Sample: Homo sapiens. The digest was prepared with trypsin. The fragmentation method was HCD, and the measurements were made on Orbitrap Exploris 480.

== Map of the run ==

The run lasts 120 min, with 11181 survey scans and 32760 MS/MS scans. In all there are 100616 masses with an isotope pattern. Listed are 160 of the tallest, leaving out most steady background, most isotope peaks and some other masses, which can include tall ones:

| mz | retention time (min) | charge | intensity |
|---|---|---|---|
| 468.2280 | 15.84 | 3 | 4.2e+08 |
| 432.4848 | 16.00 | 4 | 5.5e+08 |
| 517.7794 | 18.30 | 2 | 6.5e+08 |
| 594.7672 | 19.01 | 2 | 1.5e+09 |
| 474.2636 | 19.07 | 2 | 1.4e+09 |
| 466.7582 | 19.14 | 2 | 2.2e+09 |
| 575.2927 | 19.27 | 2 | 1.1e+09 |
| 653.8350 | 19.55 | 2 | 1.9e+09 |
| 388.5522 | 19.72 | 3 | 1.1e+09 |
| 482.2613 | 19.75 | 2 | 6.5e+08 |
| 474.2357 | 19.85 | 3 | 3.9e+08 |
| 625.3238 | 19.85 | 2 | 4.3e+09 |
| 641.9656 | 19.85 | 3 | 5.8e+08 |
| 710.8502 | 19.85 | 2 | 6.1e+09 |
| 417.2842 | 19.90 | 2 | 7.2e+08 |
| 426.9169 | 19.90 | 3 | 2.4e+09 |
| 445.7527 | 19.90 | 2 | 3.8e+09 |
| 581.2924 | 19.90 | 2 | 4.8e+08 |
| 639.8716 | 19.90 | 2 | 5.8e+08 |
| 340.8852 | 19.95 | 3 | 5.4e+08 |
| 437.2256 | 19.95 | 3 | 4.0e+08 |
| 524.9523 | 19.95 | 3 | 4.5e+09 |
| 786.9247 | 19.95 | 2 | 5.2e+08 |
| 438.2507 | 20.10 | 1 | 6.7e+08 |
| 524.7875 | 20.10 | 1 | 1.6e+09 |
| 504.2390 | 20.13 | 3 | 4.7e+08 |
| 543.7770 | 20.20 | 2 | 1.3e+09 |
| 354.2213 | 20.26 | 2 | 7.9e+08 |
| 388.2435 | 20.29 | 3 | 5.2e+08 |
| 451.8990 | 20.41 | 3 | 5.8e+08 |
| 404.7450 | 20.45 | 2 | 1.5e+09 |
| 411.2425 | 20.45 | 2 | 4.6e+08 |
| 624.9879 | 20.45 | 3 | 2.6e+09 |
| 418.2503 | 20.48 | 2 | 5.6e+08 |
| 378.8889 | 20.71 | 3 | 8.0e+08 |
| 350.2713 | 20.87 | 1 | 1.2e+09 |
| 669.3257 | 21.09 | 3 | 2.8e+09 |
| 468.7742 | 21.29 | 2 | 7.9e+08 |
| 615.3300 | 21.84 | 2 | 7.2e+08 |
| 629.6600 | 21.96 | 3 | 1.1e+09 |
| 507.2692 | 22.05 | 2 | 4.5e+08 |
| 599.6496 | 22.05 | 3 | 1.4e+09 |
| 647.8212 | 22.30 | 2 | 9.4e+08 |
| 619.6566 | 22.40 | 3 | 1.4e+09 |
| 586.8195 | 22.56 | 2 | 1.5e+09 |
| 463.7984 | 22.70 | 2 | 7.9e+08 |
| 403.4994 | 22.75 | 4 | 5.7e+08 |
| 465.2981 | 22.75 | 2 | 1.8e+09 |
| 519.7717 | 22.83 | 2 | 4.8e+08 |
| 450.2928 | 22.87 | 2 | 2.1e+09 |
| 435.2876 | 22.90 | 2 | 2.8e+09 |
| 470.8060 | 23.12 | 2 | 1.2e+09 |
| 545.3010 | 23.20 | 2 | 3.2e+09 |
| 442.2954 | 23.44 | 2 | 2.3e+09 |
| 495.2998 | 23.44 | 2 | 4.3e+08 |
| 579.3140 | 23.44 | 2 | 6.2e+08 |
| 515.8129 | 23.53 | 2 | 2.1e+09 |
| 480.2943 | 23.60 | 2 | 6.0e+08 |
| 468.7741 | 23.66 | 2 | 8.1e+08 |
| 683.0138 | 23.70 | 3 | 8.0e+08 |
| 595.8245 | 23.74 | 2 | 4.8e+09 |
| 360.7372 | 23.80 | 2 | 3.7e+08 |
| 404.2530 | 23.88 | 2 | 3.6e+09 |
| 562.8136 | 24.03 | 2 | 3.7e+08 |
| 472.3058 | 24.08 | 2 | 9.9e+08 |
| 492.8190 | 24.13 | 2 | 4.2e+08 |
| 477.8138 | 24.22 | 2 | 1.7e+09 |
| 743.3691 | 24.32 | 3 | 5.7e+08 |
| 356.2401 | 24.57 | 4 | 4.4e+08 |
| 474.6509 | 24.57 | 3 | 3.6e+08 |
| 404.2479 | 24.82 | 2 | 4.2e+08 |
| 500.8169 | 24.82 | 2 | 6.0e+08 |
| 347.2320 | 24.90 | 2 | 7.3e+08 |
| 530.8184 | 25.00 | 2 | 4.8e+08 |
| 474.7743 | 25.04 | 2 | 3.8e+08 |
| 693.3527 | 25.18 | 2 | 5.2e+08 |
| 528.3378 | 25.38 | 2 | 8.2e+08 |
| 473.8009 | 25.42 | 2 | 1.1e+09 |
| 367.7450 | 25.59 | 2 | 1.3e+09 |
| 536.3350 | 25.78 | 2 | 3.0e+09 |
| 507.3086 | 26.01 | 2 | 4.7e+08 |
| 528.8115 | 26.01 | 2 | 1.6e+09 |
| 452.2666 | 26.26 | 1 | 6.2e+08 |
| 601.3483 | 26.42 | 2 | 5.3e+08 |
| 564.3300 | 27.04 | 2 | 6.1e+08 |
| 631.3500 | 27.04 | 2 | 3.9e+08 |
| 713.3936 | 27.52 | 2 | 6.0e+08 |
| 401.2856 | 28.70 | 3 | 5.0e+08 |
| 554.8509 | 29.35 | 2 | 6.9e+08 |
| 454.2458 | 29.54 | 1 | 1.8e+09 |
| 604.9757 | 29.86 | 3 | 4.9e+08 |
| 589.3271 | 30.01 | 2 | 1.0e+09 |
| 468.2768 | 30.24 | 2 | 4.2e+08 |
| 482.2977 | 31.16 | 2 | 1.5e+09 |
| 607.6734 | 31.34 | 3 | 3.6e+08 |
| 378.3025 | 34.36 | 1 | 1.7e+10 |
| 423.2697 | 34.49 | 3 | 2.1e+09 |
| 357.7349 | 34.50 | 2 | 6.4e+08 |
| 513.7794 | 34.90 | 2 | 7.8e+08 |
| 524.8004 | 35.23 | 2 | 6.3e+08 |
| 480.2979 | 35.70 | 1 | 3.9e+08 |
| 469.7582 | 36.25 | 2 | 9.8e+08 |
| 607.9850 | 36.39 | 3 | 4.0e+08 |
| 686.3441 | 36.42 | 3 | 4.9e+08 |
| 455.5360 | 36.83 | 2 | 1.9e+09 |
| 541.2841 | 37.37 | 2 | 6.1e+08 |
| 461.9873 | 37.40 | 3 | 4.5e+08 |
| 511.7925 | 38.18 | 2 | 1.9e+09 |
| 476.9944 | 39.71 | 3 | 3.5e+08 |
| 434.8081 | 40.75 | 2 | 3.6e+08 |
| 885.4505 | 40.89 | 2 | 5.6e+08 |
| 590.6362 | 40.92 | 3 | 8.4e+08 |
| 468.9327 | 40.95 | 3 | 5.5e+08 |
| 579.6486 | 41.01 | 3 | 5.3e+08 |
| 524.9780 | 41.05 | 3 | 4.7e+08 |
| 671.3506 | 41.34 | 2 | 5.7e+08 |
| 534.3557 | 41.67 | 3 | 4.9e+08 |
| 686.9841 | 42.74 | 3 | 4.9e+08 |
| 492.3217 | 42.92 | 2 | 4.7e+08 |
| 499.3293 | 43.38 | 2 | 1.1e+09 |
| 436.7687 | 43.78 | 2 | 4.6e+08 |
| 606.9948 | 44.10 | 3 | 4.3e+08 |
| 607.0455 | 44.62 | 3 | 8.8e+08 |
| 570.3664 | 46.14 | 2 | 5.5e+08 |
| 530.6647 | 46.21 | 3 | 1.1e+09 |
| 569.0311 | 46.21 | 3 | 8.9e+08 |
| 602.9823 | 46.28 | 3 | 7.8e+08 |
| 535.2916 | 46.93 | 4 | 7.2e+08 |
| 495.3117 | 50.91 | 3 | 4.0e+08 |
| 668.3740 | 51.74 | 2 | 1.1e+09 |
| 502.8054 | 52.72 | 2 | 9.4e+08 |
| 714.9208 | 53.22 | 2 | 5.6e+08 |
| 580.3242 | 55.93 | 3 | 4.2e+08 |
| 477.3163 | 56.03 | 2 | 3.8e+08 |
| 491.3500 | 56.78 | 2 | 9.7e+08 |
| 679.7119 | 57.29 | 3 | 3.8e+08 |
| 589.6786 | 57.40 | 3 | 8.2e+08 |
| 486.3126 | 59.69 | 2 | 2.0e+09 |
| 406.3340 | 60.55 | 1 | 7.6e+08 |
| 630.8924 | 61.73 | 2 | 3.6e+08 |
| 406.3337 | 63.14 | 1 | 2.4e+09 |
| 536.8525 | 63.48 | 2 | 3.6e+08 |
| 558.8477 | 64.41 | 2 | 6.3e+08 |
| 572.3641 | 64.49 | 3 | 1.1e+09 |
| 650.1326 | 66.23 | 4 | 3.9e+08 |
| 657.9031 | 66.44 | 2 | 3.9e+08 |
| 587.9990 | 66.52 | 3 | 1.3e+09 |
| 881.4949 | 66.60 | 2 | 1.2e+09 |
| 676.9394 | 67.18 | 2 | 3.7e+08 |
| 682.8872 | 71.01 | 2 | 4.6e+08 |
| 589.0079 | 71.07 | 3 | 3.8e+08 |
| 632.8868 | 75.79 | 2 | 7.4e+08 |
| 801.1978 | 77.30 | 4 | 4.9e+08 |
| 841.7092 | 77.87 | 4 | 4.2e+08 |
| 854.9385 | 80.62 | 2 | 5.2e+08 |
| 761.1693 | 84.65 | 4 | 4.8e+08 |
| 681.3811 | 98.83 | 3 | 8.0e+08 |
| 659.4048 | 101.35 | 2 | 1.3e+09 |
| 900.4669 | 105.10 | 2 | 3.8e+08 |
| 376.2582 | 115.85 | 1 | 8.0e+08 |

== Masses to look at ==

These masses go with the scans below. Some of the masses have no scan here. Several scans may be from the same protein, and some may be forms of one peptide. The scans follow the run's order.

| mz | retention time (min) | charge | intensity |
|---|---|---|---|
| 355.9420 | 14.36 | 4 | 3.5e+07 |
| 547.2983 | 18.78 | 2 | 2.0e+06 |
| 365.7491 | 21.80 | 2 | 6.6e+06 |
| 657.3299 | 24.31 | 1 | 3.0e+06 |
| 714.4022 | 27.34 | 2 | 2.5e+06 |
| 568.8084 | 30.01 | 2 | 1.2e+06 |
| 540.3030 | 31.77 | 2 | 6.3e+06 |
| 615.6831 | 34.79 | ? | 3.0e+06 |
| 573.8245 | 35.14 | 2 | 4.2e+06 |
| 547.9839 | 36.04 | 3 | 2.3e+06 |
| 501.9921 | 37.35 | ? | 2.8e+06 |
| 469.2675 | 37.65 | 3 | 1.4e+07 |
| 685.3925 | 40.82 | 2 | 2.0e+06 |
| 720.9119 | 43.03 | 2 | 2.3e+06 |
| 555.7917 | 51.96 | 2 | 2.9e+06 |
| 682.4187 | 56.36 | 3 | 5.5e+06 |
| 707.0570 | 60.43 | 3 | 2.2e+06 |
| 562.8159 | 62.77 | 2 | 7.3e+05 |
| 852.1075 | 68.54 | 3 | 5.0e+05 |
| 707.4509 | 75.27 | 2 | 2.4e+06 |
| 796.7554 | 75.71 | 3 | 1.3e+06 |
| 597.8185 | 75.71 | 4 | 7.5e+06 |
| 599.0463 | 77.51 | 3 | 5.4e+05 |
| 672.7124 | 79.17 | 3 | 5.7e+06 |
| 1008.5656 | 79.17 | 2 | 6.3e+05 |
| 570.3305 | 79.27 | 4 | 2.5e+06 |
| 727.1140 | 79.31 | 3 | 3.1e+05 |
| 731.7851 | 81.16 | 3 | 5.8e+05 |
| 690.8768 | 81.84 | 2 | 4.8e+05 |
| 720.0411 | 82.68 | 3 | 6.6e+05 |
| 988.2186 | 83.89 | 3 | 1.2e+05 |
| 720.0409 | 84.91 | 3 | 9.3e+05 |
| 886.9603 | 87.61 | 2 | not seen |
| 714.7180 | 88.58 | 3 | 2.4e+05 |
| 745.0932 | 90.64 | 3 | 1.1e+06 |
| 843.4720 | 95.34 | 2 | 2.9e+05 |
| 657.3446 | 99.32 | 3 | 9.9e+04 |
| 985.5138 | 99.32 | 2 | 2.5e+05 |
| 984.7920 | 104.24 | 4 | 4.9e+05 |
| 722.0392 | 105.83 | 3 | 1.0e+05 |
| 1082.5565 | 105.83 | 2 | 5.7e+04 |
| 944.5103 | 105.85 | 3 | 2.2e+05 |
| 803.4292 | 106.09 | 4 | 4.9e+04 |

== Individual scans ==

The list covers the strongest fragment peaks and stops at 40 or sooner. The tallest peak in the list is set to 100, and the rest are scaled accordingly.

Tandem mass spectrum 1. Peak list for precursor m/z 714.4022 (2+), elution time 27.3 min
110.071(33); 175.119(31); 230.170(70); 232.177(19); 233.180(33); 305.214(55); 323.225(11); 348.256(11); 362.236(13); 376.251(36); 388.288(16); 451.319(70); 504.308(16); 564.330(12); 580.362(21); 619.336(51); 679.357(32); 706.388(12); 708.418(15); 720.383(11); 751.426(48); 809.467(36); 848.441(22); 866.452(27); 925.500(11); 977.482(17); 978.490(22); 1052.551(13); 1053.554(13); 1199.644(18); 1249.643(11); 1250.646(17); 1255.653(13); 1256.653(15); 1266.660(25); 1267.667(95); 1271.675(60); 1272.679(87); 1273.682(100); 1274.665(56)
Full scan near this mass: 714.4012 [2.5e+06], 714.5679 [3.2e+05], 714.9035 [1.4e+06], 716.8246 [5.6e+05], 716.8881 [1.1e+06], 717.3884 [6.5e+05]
Putative peptide: (tmtpro)-AQDTQEK(tmtpro) (confidence 99%)
Source protein: Apolipoprotein A-IV (APOA4, P06727)
Ions assigned: 451.319 (y1); 580.362 (y2); 708.418 (y3); 809.467 (y4); 1052.551 (y6); 376.251 (b1); 504.308 (b2); 619.336 (b3); 720.383 (b4); 848.441 (b5); 977.482 (b6); 348.256 (a1); 305.214 (whole tag); 1053.554 (y6 iso1)

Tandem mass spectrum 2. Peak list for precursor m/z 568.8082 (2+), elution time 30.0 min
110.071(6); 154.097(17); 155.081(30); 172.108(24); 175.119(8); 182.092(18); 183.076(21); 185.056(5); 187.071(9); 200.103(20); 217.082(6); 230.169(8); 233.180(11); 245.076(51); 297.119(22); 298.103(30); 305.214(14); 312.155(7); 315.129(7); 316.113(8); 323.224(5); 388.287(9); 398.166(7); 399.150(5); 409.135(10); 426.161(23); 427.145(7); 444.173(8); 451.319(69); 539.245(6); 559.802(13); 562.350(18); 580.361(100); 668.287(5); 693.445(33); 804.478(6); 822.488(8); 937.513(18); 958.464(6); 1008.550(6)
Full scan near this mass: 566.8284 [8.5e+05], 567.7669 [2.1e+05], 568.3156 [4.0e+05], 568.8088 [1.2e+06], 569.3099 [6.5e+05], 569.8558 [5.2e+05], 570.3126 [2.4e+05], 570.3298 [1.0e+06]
Putative peptide: QADEIEK(tmtpro) (confidence 99%)
Source protein: Actin-related protein 2/3 complex subunit 4 (ARPC4, P59998)
Ions assigned: 451.319 (y1); 580.361 (y2); 693.445 (y3); 822.488 (y4); 937.513 (y5); 1008.550 (y6); 200.103 (b2); 315.129 (b3); 444.173 (b4); 562.350 (y2-H2O); 804.478 (y4-H2O); 182.092 (b2-H2O); 183.076 (b2-NH3); 297.119 (b3-H2O); 298.103 (b3-NH3); 426.161 (b4-H2O); 427.145 (b4-NH3); 539.245 (b5-H2O); 668.287 (b6-H2O); 172.108 (a2); 559.802 (prec-H2O^2+); 187.071 (internal AD); 217.082 (internal DE-CO); 245.076 (internal DE); 316.113 (internal ADE); 305.214 (whole tag)

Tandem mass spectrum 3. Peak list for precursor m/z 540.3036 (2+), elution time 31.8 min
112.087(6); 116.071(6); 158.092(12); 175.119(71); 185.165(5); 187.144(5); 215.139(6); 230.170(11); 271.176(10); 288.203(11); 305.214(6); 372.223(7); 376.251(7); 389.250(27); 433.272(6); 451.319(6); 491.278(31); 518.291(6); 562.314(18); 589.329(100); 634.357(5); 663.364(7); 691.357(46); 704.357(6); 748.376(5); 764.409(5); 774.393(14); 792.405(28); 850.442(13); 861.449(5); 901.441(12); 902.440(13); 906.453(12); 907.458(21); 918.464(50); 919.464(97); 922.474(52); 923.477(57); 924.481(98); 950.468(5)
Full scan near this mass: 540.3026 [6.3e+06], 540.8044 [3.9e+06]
Putative peptide: (tmtpro)-ADAETLR (confidence 99%)
Source protein: Annexin A5 (ANXA5, P08758)
Ions assigned: 175.119 (y1); 288.203 (y2); 389.250 (y3); 518.291 (y4); 589.329 (y5); 704.357 (y6); 376.251 (b1); 491.278 (b2); 562.314 (b3); 691.357 (b4); 792.405 (b5); 158.092 (y1-NH3); 271.176 (y2-NH3); 372.223 (y3-NH3); 774.393 (b5-H2O); 663.364 (a4); 764.409 (a5); 187.144 (internal TL-CO); 215.139 (internal TL); 112.087 (imm(R-NH3)); 305.214 (whole tag)

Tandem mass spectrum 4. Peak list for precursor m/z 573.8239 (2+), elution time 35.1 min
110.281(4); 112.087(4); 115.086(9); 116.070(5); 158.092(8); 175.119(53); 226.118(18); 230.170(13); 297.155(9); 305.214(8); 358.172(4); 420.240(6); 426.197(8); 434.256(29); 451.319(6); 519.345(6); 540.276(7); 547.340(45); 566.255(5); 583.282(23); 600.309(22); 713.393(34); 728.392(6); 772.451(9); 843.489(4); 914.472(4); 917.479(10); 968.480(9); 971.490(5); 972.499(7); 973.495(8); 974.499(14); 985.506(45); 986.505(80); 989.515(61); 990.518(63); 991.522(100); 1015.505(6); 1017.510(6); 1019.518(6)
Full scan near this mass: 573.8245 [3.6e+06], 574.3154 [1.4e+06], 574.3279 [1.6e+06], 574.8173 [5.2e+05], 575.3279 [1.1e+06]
Putative peptide: (tmtpro)-EIPQAER (confidence 99%)
Source protein: Catenin delta-1 (CTNND1, O60716)
Ions assigned: 175.119 (y1); 600.309 (y5); 713.393 (y6); 434.256 (b1); 547.340 (b2); 772.451 (b4); 843.489 (b5); 158.092 (y1-NH3); 358.172 (y3-NH3); 583.282 (y5-NH3); 519.345 (a2); 297.155 (internal PQA); 426.197 (internal PQAE); 112.087 (imm(R-NH3)); 305.214 (whole tag)

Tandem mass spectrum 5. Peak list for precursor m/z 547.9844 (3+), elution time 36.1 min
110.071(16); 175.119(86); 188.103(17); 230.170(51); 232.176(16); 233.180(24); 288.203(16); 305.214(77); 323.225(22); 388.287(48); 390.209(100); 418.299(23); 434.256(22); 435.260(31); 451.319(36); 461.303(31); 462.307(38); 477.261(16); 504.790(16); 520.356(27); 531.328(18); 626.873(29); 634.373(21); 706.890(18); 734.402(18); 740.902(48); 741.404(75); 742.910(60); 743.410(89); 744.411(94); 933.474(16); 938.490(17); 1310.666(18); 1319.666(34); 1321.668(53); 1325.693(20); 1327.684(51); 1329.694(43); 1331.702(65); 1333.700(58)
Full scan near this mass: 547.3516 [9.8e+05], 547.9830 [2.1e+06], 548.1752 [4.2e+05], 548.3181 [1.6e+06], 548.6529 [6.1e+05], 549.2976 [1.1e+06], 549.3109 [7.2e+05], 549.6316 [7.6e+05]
Putative peptide: (tmtpro)-ITDK(tmtpro)ADTNR (confidence 98%)
Source protein: Synaptosomal-associated protein 23 (SNAP23, O00161)
Ions assigned: 175.119 (y1); 390.209 (y3); 504.790 (y6^2+); 418.299 (b1); 634.373 (b3); 626.873 (b6^2+); 305.214 (whole tag)

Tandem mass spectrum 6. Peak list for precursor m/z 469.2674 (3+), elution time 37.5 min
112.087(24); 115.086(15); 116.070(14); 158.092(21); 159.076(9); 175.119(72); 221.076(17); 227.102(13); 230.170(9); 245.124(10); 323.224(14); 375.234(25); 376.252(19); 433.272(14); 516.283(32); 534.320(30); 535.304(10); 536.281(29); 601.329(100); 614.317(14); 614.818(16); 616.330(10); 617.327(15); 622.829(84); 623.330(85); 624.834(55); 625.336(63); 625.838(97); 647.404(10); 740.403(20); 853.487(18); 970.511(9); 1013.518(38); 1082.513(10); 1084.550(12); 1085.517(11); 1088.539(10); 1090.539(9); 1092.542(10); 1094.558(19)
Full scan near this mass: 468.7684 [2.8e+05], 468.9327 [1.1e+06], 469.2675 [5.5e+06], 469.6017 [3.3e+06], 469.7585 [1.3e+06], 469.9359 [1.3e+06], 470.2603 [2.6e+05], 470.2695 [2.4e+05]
Putative peptide: (tmtpro)-AC(cam)IRPEISR (confidence 99%)
Source protein: Alpha-1,3-mannosyl-glycoprotein 2-beta-N-acetylglucosaminyltransferase (MGAT1, P26572)
Ions assigned: 175.119 (y1); 375.234 (y3); 601.329 (y5); 376.252 (b1); 536.281 (b2); 516.283 (b6^2+); 158.092 (y1-NH3); 245.124 (y2-NH3); 740.403 (y6-NH3); 853.487 (y7-NH3); 1013.518 (y8-NH3); 112.087 (imm(R-NH3))

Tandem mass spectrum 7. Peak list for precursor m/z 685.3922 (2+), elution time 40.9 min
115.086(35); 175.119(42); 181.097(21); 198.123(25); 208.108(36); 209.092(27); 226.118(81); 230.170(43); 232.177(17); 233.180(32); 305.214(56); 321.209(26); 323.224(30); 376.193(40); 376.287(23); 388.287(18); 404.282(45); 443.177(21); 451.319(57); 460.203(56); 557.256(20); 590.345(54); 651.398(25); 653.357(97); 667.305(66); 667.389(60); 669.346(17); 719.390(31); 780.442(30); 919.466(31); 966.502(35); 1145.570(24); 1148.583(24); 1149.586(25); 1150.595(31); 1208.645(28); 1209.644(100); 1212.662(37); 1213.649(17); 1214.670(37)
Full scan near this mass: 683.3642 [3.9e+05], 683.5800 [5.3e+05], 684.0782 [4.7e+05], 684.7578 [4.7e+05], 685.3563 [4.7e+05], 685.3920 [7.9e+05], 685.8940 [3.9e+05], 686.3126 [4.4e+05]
Putative peptide: (tmtpro)-VADEAEK(tmtpro) (confidence 90%)
Source protein: Ficolin-1 (FCN1, O00602) (or a close relative)
Ions assigned: 451.319 (y1); 651.398 (y3); 780.442 (y4); 966.502 (y6); 404.282 (b1); 590.345 (b3); 719.390 (b4); 919.466 (b6); 376.287 (a1); 305.214 (whole tag)

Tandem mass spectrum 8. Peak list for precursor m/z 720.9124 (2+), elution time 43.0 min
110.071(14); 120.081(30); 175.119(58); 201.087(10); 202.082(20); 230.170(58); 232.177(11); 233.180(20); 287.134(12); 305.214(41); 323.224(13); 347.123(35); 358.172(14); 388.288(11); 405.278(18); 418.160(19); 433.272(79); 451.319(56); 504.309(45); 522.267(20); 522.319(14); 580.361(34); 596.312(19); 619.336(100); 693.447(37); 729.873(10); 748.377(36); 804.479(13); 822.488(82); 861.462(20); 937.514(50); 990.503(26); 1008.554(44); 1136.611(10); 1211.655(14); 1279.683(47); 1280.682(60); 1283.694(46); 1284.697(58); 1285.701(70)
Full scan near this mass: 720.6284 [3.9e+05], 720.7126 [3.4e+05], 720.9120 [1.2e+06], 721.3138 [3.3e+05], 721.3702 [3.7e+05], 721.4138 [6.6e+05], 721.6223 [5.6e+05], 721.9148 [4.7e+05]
Compared with scan 2, this peptide measures about 304.21 Da heavier. Recurring here: that scan's y1, y2, y3, y4, y5 and y6. Moved by the same mass: that scan's b2 to 504.309, b3 to 619.336, b4 to 748.377.
Putative peptide: (tmtpro)-QADEIEK(tmtpro) (confidence 99%)
Source protein: Actin-related protein 2/3 complex subunit 4 (ARPC4, P59998)
Ions assigned: 451.319 (y1); 580.361 (y2); 693.447 (y3); 822.488 (y4); 937.514 (y5); 1008.554 (y6); 433.272 (b1); 504.309 (b2); 619.336 (b3); 748.377 (b4); 861.462 (b5); 990.503 (b6); 804.479 (y4-H2O); 405.278 (a1); 305.214 (whole tag)

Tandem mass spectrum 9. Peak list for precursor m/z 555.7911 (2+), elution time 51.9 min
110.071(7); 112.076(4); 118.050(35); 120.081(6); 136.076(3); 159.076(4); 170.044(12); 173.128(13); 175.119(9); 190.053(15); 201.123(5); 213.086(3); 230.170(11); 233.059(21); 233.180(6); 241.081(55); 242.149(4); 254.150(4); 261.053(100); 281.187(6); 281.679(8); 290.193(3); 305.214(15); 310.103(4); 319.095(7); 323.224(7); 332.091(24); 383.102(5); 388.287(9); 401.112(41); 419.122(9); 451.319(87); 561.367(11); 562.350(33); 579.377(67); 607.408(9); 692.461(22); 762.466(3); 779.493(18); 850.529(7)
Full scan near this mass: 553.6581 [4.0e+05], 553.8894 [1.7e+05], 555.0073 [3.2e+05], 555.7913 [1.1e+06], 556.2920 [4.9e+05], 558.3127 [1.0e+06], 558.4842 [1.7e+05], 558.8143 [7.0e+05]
Putative peptide: none found

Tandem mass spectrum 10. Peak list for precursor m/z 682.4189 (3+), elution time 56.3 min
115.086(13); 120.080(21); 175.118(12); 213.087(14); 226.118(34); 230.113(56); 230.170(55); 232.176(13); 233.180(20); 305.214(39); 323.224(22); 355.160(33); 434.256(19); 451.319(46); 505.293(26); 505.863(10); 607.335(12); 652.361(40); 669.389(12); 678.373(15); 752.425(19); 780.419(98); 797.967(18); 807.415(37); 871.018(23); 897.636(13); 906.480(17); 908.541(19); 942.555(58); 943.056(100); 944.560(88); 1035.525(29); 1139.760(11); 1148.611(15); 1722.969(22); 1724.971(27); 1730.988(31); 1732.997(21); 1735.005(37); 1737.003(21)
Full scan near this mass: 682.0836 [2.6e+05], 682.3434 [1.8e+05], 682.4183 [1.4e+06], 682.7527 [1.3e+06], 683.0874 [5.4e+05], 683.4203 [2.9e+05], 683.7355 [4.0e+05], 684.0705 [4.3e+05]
Putative peptide: no peptide assigned

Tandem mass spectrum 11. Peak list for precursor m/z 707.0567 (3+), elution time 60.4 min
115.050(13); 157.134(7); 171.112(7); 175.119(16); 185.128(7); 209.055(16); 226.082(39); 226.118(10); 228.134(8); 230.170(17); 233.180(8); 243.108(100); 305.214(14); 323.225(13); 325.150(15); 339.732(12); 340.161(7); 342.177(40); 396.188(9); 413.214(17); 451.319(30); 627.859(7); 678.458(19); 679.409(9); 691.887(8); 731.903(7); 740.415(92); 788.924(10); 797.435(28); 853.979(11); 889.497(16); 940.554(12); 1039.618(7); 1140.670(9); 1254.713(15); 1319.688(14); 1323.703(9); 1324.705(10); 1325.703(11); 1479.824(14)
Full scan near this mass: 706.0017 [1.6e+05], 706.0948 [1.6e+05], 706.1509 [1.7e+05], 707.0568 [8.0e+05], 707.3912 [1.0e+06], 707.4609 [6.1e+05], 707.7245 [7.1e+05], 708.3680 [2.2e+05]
Putative peptide: NQVALNPQNTVFDAK(tmtpro)R (confidence 99%)
Source protein: Heat shock 70 kDa protein 1A (HSPA1A, P0DMV8)
Ions assigned: 175.119 (y1); 678.458 (y3); 339.732 (y3^2+); 940.554 (y5); 1039.618 (y6); 1140.670 (y7); 1254.713 (y8); 627.859 (y8^2+); 691.887 (y9^2+); 1479.824 (y10); 740.415 (y10^2+); 797.435 (y11^2+); 853.979 (y12^2+); 889.497 (y13^2+); 243.108 (b2); 342.177 (b3); 413.214 (b4); 731.903 (y10-NH3^2+); 788.924 (y11-NH3^2+); 226.082 (b2-NH3); 325.150 (b3-NH3); 396.188 (b4-NH3); 157.134 (internal AL-CO); 171.112 (internal VA); 185.128 (internal AL); 226.118 (internal PQ); 228.134 (internal QV); 340.161 (internal NPQ); 305.214 (whole tag)

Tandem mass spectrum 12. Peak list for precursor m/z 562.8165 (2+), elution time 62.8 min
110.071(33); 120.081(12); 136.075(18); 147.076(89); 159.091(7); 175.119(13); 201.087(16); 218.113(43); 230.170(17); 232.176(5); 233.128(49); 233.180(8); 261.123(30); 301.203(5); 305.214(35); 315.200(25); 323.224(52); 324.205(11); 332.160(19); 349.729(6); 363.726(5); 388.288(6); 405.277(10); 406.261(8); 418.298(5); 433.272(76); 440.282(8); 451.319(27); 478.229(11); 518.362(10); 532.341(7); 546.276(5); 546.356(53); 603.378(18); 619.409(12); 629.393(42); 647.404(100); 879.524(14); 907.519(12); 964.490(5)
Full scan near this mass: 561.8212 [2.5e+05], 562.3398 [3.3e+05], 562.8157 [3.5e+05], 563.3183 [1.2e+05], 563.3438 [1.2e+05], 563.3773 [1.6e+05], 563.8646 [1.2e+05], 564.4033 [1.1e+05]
Putative peptide: (tmtpro)-QLTPYAQ (confidence 95%)
Source protein: Apolipoprotein A-IV (APOA4, P06727)
Ions assigned: 147.076 (y1); 218.113 (y2); 478.229 (y4); 433.272 (b1); 546.356 (b2); 647.404 (b3); 907.519 (b5); 201.087 (y2-NH3); 629.393 (b3-H2O); 405.277 (a1); 518.362 (a2); 619.409 (a3); 879.524 (a5); 233.128 (internal PY-CO); 261.123 (internal PY); 332.160 (internal PYA); 136.075 (imm(Y)); 305.214 (whole tag)

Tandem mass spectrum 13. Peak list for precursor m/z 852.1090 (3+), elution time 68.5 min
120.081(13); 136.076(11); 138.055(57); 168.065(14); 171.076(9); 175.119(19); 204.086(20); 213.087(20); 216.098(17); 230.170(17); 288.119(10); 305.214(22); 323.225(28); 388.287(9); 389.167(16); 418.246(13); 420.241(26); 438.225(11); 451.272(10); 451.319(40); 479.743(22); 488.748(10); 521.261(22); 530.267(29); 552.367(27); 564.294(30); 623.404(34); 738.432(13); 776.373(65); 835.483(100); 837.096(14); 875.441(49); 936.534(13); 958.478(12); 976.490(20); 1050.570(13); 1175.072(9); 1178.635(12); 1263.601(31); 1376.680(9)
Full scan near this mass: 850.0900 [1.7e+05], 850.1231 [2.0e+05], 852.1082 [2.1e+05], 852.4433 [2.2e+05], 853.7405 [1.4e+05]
Putative peptide: (tmtpro)-DGSPDVTTADIGANTPDATK(tmtpro) (confidence 99%)
Source protein: N-acetylmuramoyl-L-alanine amidase (PGLYRP2, Q96PD5)
Ions assigned: 451.319 (y1); 552.367 (y2); 623.404 (y3); 738.432 (y4); 835.483 (y5); 418.246 (y5^2+); 936.534 (y6); 1050.570 (y7); 1178.635 (y9); 420.241 (b1); 564.294 (b3); 776.373 (b5); 875.441 (b6); 976.490 (b7); 1263.601 (b10); 1376.680 (b11); 958.478 (b7-H2O); 213.087 (internal PD); 216.098 (internal NT); 288.119 (internal TAD); 389.167 (internal TTAD); 305.214 (whole tag)

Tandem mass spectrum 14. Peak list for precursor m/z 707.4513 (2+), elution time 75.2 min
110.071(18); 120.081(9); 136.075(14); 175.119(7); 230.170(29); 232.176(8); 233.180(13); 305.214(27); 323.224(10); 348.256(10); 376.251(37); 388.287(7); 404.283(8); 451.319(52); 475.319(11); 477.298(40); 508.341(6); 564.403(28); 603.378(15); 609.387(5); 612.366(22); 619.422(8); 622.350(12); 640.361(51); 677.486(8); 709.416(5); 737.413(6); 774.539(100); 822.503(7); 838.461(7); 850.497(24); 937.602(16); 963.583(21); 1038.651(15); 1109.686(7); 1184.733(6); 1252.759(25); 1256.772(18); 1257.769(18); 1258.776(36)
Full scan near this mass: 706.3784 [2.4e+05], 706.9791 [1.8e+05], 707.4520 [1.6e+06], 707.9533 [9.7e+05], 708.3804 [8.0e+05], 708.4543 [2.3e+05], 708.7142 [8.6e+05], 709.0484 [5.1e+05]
Putative peptide: (tmtpro)-ATYPLLK(tmtpro) (confidence 99%)
Source protein: Alpha-1,3-mannosyl-glycoprotein 2-beta-N-acetylglucosaminyltransferase (MGAT1, P26572)
Ions assigned: 451.319 (y1); 564.403 (y2); 677.486 (y3); 774.539 (y4); 937.602 (y5); 1038.651 (y6); 376.251 (b1); 477.298 (b2); 640.361 (b3); 737.413 (b4); 850.497 (b5); 963.583 (b6); 622.350 (b3-H2O); 348.256 (a1); 612.366 (a3); 709.416 (a4); 822.503 (a5); 136.075 (imm(Y)); 305.214 (whole tag)

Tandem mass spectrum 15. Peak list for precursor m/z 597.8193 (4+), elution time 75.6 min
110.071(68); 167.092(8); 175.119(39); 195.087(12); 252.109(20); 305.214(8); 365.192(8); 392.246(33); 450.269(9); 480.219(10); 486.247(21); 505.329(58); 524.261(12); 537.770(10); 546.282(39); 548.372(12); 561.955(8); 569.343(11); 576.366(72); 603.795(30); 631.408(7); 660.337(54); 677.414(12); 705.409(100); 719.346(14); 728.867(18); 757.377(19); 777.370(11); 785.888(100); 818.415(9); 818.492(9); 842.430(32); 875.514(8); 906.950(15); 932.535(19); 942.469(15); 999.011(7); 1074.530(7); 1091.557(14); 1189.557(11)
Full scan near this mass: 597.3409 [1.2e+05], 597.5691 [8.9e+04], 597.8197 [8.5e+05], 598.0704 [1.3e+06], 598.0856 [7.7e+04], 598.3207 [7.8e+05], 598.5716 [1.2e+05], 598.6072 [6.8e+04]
Putative peptide: (tmtpro)-SLAELGGHLDQQVEEFRR (confidence 99%)
Source protein: Apolipoprotein A-IV (APOA4, P06727)
Ions assigned: 175.119 (y1); 1091.557 (y8); 546.282 (y8^2+); 603.795 (y9^2+); 660.337 (y10^2+); 728.867 (y11^2+); 486.247 (y11^3+); 757.377 (y12^2+); 785.888 (y13^2+); 524.261 (y13^3+); 842.430 (y14^2+); 561.955 (y14^3+); 906.950 (y15^2+); 942.469 (y16^2+); 999.011 (y17^2+); 392.246 (b1); 505.329 (b2); 576.366 (b3); 705.409 (b4); 818.492 (b5); 875.514 (b6); 932.535 (b7); 719.346 (y5-NH3); 818.415 (y6-NH3); 1074.530 (y8-NH3); 537.770 (y8-NH3^2+); 1189.557 (y9-NH3); 777.370 (y13-NH3^2+); 548.372 (a3); 677.414 (a4); 167.092 (internal GH-CO); 195.087 (internal GH); 252.109 (internal GGH); 365.192 (internal LGGH); 110.071 (imm(H)); 305.214 (whole tag)

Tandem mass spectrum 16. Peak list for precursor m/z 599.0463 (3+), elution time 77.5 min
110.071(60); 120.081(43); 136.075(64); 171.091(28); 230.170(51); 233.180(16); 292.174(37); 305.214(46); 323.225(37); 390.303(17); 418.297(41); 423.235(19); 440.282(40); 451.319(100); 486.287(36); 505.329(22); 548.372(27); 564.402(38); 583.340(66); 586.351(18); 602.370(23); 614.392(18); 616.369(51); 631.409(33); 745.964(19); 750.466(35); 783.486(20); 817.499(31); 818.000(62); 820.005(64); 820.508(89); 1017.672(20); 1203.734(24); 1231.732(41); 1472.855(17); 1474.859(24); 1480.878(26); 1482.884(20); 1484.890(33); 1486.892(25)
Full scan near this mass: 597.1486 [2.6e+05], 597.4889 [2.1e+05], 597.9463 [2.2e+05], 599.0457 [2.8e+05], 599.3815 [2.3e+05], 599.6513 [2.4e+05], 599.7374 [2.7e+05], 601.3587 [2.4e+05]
Putative peptide: (tmtpro)-RLGLSTLGELK(tmtpro) (confidence 90%)
Source protein: Tumor protein D54 (TPD52L2, O43399)
Ions assigned: 451.319 (y1); 564.402 (y2); 750.466 (y4); 1231.732 (b9); 616.369 (b9^2+); 1203.734 (y9-H2O); 602.370 (y9-H2O^2+); 614.392 (b3-NH3); 305.214 (whole tag)

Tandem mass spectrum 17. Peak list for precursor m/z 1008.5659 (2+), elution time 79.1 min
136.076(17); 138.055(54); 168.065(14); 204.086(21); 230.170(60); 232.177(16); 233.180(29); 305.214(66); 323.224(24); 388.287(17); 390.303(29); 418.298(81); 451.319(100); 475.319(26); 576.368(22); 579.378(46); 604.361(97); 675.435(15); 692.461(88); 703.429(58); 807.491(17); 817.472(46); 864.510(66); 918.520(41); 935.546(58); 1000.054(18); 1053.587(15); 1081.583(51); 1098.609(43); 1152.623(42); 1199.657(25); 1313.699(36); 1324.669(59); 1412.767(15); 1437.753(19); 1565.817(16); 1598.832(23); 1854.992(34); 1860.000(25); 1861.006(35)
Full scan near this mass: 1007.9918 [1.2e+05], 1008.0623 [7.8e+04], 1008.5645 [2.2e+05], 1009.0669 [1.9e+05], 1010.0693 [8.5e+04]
Putative peptide: (tmtpro)-LGEVNTYAGDLQK(tmtpro) (confidence 99%)
Source protein: Apolipoprotein A-IV (APOA4, P06727)
Ions assigned: 451.319 (y1); 579.378 (y2); 692.461 (y3); 807.491 (y4); 864.510 (y5); 935.546 (y6); 1098.609 (y7); 1199.657 (y8); 1313.699 (y9); 1412.767 (y10); 1598.832 (y12); 418.298 (b1); 475.319 (b2); 604.361 (b3); 703.429 (b4); 817.472 (b5); 918.520 (b6); 1081.583 (b7); 1152.623 (b8); 1324.669 (b10); 1437.753 (b11); 1565.817 (b12); 675.435 (y3-NH3); 390.303 (a1); 576.368 (a3); 1053.587 (a7); 1000.054 (prec-NH3^2+); 136.076 (imm(Y)); 305.214 (whole tag)

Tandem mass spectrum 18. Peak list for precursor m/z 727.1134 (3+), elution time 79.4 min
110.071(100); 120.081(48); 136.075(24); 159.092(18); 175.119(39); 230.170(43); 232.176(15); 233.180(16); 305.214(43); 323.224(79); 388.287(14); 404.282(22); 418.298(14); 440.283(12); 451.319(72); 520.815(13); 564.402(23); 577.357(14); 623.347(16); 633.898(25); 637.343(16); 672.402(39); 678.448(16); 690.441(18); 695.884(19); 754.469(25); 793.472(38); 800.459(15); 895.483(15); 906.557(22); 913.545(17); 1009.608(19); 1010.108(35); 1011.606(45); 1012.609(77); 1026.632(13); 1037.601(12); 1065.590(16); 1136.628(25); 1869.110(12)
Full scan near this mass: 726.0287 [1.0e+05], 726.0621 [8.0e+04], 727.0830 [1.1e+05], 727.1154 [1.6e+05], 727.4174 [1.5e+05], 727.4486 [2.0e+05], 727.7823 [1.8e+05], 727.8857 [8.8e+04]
Putative peptide: (tmtpro)-SSK(tmtpro)ELLLQPVTISR (confidence 90%)
Source protein: Actin-related protein 2/3 complex subunit 4 (ARPC4, P59998)
Ions assigned: 175.119 (y1); 672.402 (y6); 800.459 (y7); 913.545 (y8); 1026.632 (y9); 520.815 (b4^2+); 577.357 (b5^2+); 633.898 (b6^2+); 690.441 (b7^2+); 754.469 (b8^2+); 1009.608 (y9-NH3); 305.214 (whole tag)

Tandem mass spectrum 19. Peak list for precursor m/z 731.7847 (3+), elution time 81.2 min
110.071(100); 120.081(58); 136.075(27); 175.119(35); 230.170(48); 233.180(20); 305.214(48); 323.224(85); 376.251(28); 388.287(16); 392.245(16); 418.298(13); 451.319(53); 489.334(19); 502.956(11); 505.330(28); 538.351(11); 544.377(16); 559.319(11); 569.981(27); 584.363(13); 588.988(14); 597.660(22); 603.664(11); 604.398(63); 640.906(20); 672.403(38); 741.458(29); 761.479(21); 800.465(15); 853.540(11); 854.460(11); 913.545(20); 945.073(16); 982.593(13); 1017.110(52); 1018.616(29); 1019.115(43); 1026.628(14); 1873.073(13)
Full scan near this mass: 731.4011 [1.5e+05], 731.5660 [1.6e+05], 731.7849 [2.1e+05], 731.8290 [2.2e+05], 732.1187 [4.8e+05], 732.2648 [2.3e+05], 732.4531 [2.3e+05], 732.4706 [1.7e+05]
Putative peptide: (tmtpro)-SSK(tmtpro)E(me)LLLQPVTISR (confidence 40%)
Source protein: Actin-related protein 2/3 complex subunit 4 (ARPC4, P59998), if the peptide is right
Ions assigned: 175.119 (y1); 672.403 (y6); 800.465 (y7); 913.545 (y8); 1026.628 (y9); 392.245 (b1); 584.363 (b5^2+); 640.906 (b6^2+); 761.479 (b8^2+); 305.214 (whole tag)

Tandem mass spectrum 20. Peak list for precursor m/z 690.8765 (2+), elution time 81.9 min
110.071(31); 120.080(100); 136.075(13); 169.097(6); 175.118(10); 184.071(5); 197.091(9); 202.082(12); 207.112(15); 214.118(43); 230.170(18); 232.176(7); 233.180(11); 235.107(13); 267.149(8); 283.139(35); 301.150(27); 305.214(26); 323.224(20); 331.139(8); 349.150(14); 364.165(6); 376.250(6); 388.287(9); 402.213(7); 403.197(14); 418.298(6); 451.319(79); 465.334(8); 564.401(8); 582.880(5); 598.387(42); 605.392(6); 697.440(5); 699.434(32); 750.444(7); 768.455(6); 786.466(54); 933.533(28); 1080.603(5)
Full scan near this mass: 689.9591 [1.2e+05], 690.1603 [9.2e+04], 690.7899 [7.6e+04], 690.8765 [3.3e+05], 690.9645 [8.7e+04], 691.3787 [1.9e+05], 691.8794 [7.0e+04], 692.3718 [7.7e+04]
Putative peptide: VNSFFSTFK(tmtpro) (confidence 99%)
Source protein: Apolipoprotein A-IV (APOA4, P06727)
Ions assigned: 451.319 (y1); 598.387 (y2); 699.434 (y3); 786.466 (y4); 933.533 (y5); 1080.603 (y6); 214.118 (b2); 301.150 (b3); 768.455 (y4-H2O); 197.091 (b2-NH3); 283.139 (b3-H2O); 184.071 (internal NS-H2O); 202.082 (internal NS); 207.112 (internal SF-CO); 235.107 (internal SF); 331.139 (internal NSF-H2O); 349.150 (internal NSF); 120.080 (imm(F)); 305.214 (whole tag)

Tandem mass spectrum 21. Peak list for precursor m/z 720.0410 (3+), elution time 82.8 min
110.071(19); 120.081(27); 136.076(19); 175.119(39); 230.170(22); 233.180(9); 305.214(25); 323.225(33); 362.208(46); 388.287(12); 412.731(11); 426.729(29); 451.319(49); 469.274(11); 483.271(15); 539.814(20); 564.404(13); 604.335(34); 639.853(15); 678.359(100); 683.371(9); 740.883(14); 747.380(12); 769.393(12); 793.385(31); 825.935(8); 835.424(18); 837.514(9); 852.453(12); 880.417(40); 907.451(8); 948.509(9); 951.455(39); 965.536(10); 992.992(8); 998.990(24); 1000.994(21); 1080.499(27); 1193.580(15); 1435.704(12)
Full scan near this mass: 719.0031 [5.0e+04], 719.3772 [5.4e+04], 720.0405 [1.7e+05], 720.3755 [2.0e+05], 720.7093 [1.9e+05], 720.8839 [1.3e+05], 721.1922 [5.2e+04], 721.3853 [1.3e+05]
Putative peptide: (tmtpro)-RFDEILEASDGIM(diox)VAR (confidence 90%)
Source protein: Pyruvate kinase PKM (PKM, P14618)
Ions assigned: 175.119 (y1); 678.359 (y6); 793.385 (y7); 880.417 (y8); 951.455 (y9); 1080.499 (y10); 1193.580 (y11); 1435.704 (y13); 362.208 (b3^2+); 852.453 (b4); 426.729 (b4^2+); 965.536 (b5); 483.271 (b5^2+); 539.814 (b6^2+); 604.335 (b7^2+); 639.853 (b8^2+); 683.371 (b9^2+); 740.883 (b10^2+); 769.393 (b11^2+); 825.935 (b12^2+); 907.451 (b13^2+); 835.424 (b4-NH3); 948.509 (b5-NH3); 120.081 (imm(F)); 305.214 (whole tag)

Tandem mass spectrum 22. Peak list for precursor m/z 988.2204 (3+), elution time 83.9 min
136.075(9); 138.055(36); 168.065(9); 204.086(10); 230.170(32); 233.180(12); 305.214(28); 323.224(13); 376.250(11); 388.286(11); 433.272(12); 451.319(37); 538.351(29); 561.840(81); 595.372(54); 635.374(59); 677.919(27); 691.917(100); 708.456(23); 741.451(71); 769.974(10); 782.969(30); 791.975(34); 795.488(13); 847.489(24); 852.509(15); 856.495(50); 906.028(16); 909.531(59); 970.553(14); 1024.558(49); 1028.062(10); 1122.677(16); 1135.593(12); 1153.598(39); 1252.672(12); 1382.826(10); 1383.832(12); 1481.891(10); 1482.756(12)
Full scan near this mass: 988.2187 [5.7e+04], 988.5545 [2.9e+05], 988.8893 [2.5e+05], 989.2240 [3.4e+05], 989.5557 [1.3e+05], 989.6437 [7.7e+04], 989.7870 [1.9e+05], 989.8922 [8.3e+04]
Putative peptide: not identified

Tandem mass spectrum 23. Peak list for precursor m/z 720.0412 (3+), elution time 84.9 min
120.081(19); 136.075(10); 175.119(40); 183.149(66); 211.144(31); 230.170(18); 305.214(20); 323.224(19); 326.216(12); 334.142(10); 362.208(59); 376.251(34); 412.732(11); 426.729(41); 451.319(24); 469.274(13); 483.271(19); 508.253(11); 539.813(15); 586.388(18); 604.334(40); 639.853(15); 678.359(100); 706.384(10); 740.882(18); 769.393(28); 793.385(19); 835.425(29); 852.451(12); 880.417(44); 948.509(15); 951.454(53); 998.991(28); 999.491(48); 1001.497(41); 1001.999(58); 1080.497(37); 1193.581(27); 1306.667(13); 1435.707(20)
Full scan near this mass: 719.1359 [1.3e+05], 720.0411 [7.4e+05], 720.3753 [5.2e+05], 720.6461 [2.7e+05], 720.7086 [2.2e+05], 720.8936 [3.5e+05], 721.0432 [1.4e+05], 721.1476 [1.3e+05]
Same precursor as scan 21, but 2 min later. Recurring here: that scan's y1, y6, y7, y8, y9, y10, y11 and y13.
Putative peptide: (tmtpro)-RFDEILEASDGIM(diox)VAR (confidence 85%)
Source protein: Pyruvate kinase PKM (PKM, P14618)
Ions assigned: 175.119 (y1); 508.253 (y4); 678.359 (y6); 793.385 (y7); 880.417 (y8); 951.454 (y9); 1080.497 (y10); 1193.581 (y11); 1306.667 (y12); 1435.707 (y13); 362.208 (b3^2+); 852.451 (b4); 426.729 (b4^2+); 483.271 (b5^2+); 539.813 (b6^2+); 604.334 (b7^2+); 639.853 (b8^2+); 740.882 (b10^2+); 769.393 (b11^2+); 706.384 (b3-NH3); 835.425 (b4-NH3); 948.509 (b5-NH3); 334.142 (internal GIM(diox)); 120.081 (imm(F)); 305.214 (whole tag)

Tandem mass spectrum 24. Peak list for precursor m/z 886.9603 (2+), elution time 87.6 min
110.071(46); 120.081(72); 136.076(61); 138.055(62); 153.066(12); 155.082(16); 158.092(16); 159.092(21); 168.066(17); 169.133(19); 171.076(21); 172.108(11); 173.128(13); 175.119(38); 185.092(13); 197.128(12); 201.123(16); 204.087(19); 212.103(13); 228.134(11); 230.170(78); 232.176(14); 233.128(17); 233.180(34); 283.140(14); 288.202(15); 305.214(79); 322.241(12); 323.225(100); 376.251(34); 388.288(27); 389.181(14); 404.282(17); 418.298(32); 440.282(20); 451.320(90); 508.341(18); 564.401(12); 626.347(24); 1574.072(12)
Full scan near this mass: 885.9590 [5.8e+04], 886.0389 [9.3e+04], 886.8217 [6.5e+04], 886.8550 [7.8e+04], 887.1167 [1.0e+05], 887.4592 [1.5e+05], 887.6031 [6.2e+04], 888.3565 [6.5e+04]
Putative peptide: no reliable match

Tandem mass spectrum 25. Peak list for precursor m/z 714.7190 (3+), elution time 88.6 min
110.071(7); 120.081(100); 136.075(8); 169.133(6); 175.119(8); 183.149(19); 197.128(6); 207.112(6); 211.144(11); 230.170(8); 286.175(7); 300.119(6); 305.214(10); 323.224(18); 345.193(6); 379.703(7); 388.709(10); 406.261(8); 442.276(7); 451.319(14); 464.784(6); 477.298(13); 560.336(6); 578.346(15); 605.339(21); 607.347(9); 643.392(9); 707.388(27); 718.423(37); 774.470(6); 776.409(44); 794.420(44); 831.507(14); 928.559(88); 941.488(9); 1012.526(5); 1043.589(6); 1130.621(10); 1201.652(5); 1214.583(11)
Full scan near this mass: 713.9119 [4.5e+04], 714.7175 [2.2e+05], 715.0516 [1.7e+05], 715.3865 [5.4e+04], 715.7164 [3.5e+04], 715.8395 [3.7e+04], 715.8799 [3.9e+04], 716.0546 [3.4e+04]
Putative peptide: (tmtpro)-TATESFASDPILYRPVA (confidence 99%)
Source protein: Pyruvate kinase PKM (PKM, P14618)
Ions assigned: 286.175 (y3); 442.276 (y4); 605.339 (y5); 718.423 (y6); 831.507 (y7); 928.559 (y8); 464.784 (y8^2+); 1043.589 (y9); 1130.621 (y10); 1201.652 (y11); 406.261 (b1); 477.298 (b2); 578.346 (b3); 707.388 (b4); 794.420 (b5); 941.488 (b6); 1012.526 (b7); 1214.583 (b9); 560.336 (b3-H2O); 776.409 (b5-H2O); 169.133 (internal PV-CO); 183.149 (internal PI-CO); 197.128 (internal PV); 211.144 (internal PI); 300.119 (internal SDP); 643.392 (internal PILYR); 120.081 (imm(F)); 136.075 (imm(Y)); 305.214 (whole tag)

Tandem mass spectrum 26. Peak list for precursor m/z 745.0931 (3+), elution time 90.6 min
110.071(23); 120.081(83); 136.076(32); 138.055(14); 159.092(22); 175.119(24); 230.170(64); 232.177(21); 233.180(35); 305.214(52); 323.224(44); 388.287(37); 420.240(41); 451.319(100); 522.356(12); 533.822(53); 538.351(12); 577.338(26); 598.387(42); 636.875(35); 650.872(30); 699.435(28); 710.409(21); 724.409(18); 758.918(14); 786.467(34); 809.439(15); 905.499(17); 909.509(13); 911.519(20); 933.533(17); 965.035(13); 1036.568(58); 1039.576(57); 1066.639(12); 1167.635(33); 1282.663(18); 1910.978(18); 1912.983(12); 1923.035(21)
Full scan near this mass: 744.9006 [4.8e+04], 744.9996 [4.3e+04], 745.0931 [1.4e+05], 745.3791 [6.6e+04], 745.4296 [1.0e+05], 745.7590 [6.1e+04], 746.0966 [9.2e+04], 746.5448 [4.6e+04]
Against scan 20, this peptide measures about 852.52 Da heavier. Recurring here: that scan's y1, y2, y3, y4 and y5. Shifted by that mass: that scan's b2 to 1066.639 (b4 here).
Putative peptide: (tmtpro)-DK(tmtpro)VN(deam)SFFSTFK(tmtpro) (confidence 99%)
Source protein: Apolipoprotein A-IV (APOA4, P06727)
Ions assigned: 451.319 (y1); 598.387 (y2); 699.435 (y3); 786.467 (y4); 933.533 (y5); 1167.635 (y7); 1282.663 (y8); 420.240 (b1); 1066.639 (b4); 533.822 (b4^2+); 577.338 (b5^2+); 650.872 (b6^2+); 724.409 (b7^2+); 758.918 (b8-H2O^2+); 809.439 (b9-H2O^2+); 120.081 (imm(F)); 305.214 (whole tag)

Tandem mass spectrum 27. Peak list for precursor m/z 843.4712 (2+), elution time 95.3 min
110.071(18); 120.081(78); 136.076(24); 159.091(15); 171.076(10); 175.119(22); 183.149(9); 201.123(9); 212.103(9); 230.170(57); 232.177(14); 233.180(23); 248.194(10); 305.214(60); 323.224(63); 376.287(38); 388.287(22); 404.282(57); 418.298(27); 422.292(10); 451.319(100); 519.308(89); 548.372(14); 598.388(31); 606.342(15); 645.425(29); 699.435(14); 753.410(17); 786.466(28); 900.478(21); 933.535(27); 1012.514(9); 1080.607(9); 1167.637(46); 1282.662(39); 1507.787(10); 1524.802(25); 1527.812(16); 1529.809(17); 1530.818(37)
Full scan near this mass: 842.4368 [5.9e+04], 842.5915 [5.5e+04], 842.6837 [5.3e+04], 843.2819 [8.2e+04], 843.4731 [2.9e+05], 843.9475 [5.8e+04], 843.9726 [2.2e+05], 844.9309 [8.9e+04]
Compared with scan 20, the neutral mass is about 305.19 Da heavier. The peaks in common include that scan's y1, y2, y3, y4, y5 and y6. Moved by the same mass: scan 20's b2 to 519.308, b3 to 606.342.
Putative peptide: (tmtpro)-VN(deam)SFFSTFK(tmtpro) (confidence 99%)
Source protein: Apolipoprotein A-IV (APOA4, P06727)
Ions assigned: 451.319 (y1); 598.388 (y2); 699.435 (y3); 786.466 (y4); 933.535 (y5); 1080.607 (y6); 1167.637 (y7); 1282.662 (y8); 404.282 (b1); 519.308 (b2); 606.342 (b3); 753.410 (b4); 900.478 (b5); 376.287 (a1); 120.081 (imm(F)); 305.214 (whole tag)

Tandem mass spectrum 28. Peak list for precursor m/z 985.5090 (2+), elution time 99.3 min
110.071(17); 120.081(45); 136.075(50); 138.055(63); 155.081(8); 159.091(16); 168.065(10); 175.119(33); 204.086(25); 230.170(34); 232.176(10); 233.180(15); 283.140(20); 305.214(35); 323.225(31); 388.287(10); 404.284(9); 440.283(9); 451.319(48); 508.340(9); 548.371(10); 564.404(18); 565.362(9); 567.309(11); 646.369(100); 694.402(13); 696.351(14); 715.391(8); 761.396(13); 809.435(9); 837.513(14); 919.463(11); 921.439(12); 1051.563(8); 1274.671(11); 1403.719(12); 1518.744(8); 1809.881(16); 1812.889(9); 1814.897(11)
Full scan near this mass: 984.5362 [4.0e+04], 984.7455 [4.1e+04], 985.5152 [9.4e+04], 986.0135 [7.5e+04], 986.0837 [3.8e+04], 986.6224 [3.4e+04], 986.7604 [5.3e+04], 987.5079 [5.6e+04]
Putative peptide: (tmtpro)-FDEILEASDGIMVAR (confidence 99%)
Source protein: Pyruvate kinase PKM (PKM, P14618)
Ions assigned: 175.119 (y1); 646.369 (y6); 761.396 (y7); 919.463 (y9); 1274.671 (y12); 1403.719 (y13); 1518.744 (y14); 567.309 (b2); 696.351 (b3); 809.435 (b4); 1051.563 (b6); 120.081 (imm(F)); 305.214 (whole tag)

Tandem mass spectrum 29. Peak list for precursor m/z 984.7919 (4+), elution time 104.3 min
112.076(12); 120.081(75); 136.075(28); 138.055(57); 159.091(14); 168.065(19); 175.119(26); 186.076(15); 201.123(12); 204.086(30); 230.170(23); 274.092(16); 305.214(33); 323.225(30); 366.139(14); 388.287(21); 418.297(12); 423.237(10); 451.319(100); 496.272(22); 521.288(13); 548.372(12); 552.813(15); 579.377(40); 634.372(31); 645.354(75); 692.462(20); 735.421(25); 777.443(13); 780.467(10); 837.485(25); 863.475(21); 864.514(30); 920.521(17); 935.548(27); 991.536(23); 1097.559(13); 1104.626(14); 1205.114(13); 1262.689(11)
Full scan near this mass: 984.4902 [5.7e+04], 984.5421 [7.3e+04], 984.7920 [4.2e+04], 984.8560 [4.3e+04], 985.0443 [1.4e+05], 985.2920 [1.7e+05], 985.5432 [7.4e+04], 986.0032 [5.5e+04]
Relative to scan 17, the neutral mass is about 1920.02 Da heavier. The peaks in common include scan 17's y1, y2, y3, y5 and y6.
Putative peptide: (tmtpro)-SELTQQLNALFQDK(tmtpro)LGEVNTYAGDLQK(tmtpro) (confidence 90%)
Source protein: Apolipoprotein A-IV (APOA4, P06727)
Ions assigned: 451.319 (y1); 579.377 (y2); 692.462 (y3); 864.514 (y5); 935.548 (y6); 521.288 (b2); 634.372 (b3); 735.421 (b4); 863.475 (b5); 991.536 (b6); 1104.626 (b7); 1262.689 (b17^2+); 120.081 (imm(F)); 136.075 (imm(Y)); 305.214 (whole tag)

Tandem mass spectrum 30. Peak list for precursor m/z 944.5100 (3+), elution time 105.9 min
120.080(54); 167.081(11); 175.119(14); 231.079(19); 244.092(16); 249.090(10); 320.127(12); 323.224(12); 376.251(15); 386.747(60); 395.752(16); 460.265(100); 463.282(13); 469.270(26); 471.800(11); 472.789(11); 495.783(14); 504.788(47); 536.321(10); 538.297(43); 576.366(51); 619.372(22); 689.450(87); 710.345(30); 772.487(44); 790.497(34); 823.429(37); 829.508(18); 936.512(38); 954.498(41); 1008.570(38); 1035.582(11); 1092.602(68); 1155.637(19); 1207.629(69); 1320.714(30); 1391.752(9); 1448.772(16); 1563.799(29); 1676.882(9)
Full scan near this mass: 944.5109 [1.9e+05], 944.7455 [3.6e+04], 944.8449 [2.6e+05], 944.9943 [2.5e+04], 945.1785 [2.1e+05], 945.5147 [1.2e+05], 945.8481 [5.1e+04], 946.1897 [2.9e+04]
Putative peptide: (tmtpro)-ASLLTM(ox)AFLN(deam)GALDGVILGDYLSR (confidence 90%)
Source protein: N-acetylmuramoyl-L-alanine amidase (PGLYRP2, Q96PD5)
Ions assigned: 175.119 (y1); 538.297 (y4); 710.345 (y6); 823.429 (y7); 936.512 (y8); 1035.582 (y9); 1092.602 (y10); 1207.629 (y11); 1320.714 (y12); 1391.752 (y13); 1448.772 (y14); 1563.799 (y15); 1676.882 (y16); 376.251 (b1); 463.282 (b2); 576.366 (b3); 689.450 (b4); 790.497 (b5); 1008.570 (b7); 1155.637 (b8); 772.487 (b5-H2O); 231.079 (internal TM(ox)-H2O); 244.092 (internal N(deam)GA); 249.090 (internal TM(ox)); 320.127 (internal TM(ox)A); 120.080 (imm(F))

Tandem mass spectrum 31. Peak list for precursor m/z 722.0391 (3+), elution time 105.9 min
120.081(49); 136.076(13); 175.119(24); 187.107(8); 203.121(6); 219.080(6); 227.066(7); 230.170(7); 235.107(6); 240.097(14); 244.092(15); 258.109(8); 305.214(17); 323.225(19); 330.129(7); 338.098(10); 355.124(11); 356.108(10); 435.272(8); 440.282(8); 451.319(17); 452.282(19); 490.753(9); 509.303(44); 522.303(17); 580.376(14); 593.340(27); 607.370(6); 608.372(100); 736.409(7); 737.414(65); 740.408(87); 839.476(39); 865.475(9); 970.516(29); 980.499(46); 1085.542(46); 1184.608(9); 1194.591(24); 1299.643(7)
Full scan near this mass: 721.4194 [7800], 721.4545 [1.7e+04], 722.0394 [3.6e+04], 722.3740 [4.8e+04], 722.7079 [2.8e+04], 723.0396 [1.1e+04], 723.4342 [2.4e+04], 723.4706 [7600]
Putative peptide: (tmtpro)-FGVEQDVDMVFASFIR (confidence 99%)
Source protein: Pyruvate kinase PKM (PKM, P14618)
Ions assigned: 175.119 (y1); 435.272 (y3); 522.303 (y4); 593.340 (y5); 740.408 (y6); 839.476 (y7); 970.516 (y8); 1085.542 (y9); 1184.608 (y10); 1299.643 (y11); 452.282 (b1); 509.303 (b2); 608.372 (b3); 737.414 (b4); 865.475 (b5); 980.499 (b6); 1194.591 (b8); 580.376 (a3); 235.107 (internal SF); 240.097 (internal EQ-H2O); 244.092 (internal QD); 258.109 (internal EQ); 330.129 (internal DVD); 120.081 (imm(F)); 305.214 (whole tag)

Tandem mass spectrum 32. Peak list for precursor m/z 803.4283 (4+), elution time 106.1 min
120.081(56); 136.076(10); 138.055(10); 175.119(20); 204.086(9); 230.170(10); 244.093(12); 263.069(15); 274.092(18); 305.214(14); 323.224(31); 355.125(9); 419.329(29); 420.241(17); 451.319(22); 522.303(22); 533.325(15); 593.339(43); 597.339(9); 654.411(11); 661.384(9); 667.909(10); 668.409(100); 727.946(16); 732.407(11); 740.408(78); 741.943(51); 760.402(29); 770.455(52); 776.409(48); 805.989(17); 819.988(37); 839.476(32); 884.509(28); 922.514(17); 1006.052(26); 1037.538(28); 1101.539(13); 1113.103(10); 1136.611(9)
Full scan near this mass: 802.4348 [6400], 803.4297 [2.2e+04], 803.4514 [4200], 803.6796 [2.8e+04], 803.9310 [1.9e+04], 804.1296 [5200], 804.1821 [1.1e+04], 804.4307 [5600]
Putative peptide: unidentified

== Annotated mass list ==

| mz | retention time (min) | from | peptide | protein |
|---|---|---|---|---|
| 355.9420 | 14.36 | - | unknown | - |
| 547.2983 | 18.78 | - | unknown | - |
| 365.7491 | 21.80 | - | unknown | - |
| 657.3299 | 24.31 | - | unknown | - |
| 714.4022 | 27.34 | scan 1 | (tmtpro)-AQDTQEK(tmtpro) | APOA4 |
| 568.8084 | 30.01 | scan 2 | QADEIEK(tmtpro) | ARPC4 |
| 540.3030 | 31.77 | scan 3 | (tmtpro)-ADAETLR | ANXA5 |
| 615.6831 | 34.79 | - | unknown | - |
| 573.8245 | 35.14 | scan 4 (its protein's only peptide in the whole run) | (tmtpro)-EIPQAER | CTNND1 (rests on one peptide) |
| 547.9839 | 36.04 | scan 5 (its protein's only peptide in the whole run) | (tmtpro)-ITDK(tmtpro)ADTNR | SNAP23 (rests on one peptide) |
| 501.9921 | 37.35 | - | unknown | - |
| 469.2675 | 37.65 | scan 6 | (tmtpro)-AC(cam)IRPEISR | MGAT1 |
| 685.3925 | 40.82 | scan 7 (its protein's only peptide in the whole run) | (tmtpro)-VADEAEK(tmtpro) | FCN1 (or a close relative) (rests on one peptide) |
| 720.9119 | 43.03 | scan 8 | (tmtpro)-QADEIEK(tmtpro) | ARPC4 |
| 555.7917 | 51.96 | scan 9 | unknown | - |
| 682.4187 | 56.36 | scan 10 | unknown | - |
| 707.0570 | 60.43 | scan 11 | NQVALNPQNTVFDAK(tmtpro)R | HSPA1A |
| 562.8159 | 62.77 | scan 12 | (tmtpro)-QLTPYAQ | APOA4 |
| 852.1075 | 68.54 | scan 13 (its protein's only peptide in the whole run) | (tmtpro)-DGSPDVTTADIGANTPDATK(tmtpro) | PGLYRP2 (rests on one peptide) |
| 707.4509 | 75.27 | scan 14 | (tmtpro)-ATYPLLK(tmtpro) | MGAT1 |
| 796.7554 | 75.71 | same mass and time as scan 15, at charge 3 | (tmtpro)-SLAELGGHLDQQVEEFRR | APOA4 |
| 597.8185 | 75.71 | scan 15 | (tmtpro)-SLAELGGHLDQQVEEFRR | APOA4 |
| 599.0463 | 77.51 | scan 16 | (tmtpro)-RLGLSTLGELK(tmtpro) | TPD52L2 |
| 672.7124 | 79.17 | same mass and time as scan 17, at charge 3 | (tmtpro)-LGEVNTYAGDLQK(tmtpro) | APOA4 |
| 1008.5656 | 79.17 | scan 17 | (tmtpro)-LGEVNTYAGDLQK(tmtpro) | APOA4 |
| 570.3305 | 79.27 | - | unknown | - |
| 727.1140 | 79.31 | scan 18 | (tmtpro)-SSK(tmtpro)ELLLQPVTISR | ARPC4 |
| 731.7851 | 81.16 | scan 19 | (tmtpro)-SSK(tmtpro)E(me)LLLQPVTISR (only a guess) | ARPC4, if the peptide is right |
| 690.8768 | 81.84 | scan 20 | VNSFFSTFK(tmtpro) | APOA4 |
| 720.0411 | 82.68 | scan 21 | (tmtpro)-RFDEILEASDGIM(diox)VAR | PKM |
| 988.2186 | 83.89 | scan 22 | unknown | - |
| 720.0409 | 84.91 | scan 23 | (tmtpro)-RFDEILEASDGIM(diox)VAR | PKM |
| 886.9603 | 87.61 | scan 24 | unknown | - |
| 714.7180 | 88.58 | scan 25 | (tmtpro)-TATESFASDPILYRPVA | PKM |
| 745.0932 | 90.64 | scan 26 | (tmtpro)-DK(tmtpro)VN(deam)SFFSTFK(tmtpro) | APOA4 |
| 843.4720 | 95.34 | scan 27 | (tmtpro)-VN(deam)SFFSTFK(tmtpro) | APOA4 |
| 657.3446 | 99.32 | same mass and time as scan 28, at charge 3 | (tmtpro)-FDEILEASDGIMVAR | PKM |
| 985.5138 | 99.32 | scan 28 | (tmtpro)-FDEILEASDGIMVAR | PKM |
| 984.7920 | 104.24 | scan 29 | (tmtpro)-SELTQQLNALFQDK(tmtpro)LGEVNTYAGDLQK(tmtpro) | APOA4 |
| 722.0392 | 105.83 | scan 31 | (tmtpro)-FGVEQDVDMVFASFIR | PKM |
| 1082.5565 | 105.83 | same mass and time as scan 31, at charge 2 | (tmtpro)-FGVEQDVDMVFASFIR | PKM |
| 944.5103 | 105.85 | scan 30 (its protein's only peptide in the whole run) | (tmtpro)-ASLLTM(ox)AFLN(deam)GALDGVILGDYLSR | PGLYRP2 (rests on one peptide) |
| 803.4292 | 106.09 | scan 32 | unknown | - |

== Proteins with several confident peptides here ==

- Scans 1, 12, 15, 17, 20, 26, 27 and 29: 7 peptides of Apolipoprotein A-IV (APOA4, P06727). These scans cover residues 52-78, 156-162, 227-233, 288-305 and 349-359 of its 396 residues.
- Scans 2, 8 and 18: 2 peptides of Actin-related protein 2/3 complex subunit 4 (ARPC4, P59998). These scans cover residues 42-55 and 78-84 of its 168 residues. Scan 19 may belong here too.
- Scans 6 and 14: 2 peptides of Alpha-1,3-mannosyl-glycoprotein 2-beta-N-acetylglucosaminyltransferase (MGAT1, P26572). These scans cover residues 224-230 and 302-310 of its 445 residues.
- Scans 13 and 30: 2 peptides of N-acetylmuramoyl-L-alanine amidase (PGLYRP2, Q96PD5). These scans cover residues 175-194 and 265-288 of its 576 residues.
- Scans 21, 23, 25, 28 and 31: 4 peptides of Pyruvate kinase PKM (PKM, P14618). These scans cover residues 93-109, 231-246 and 279-294 of its 531 residues.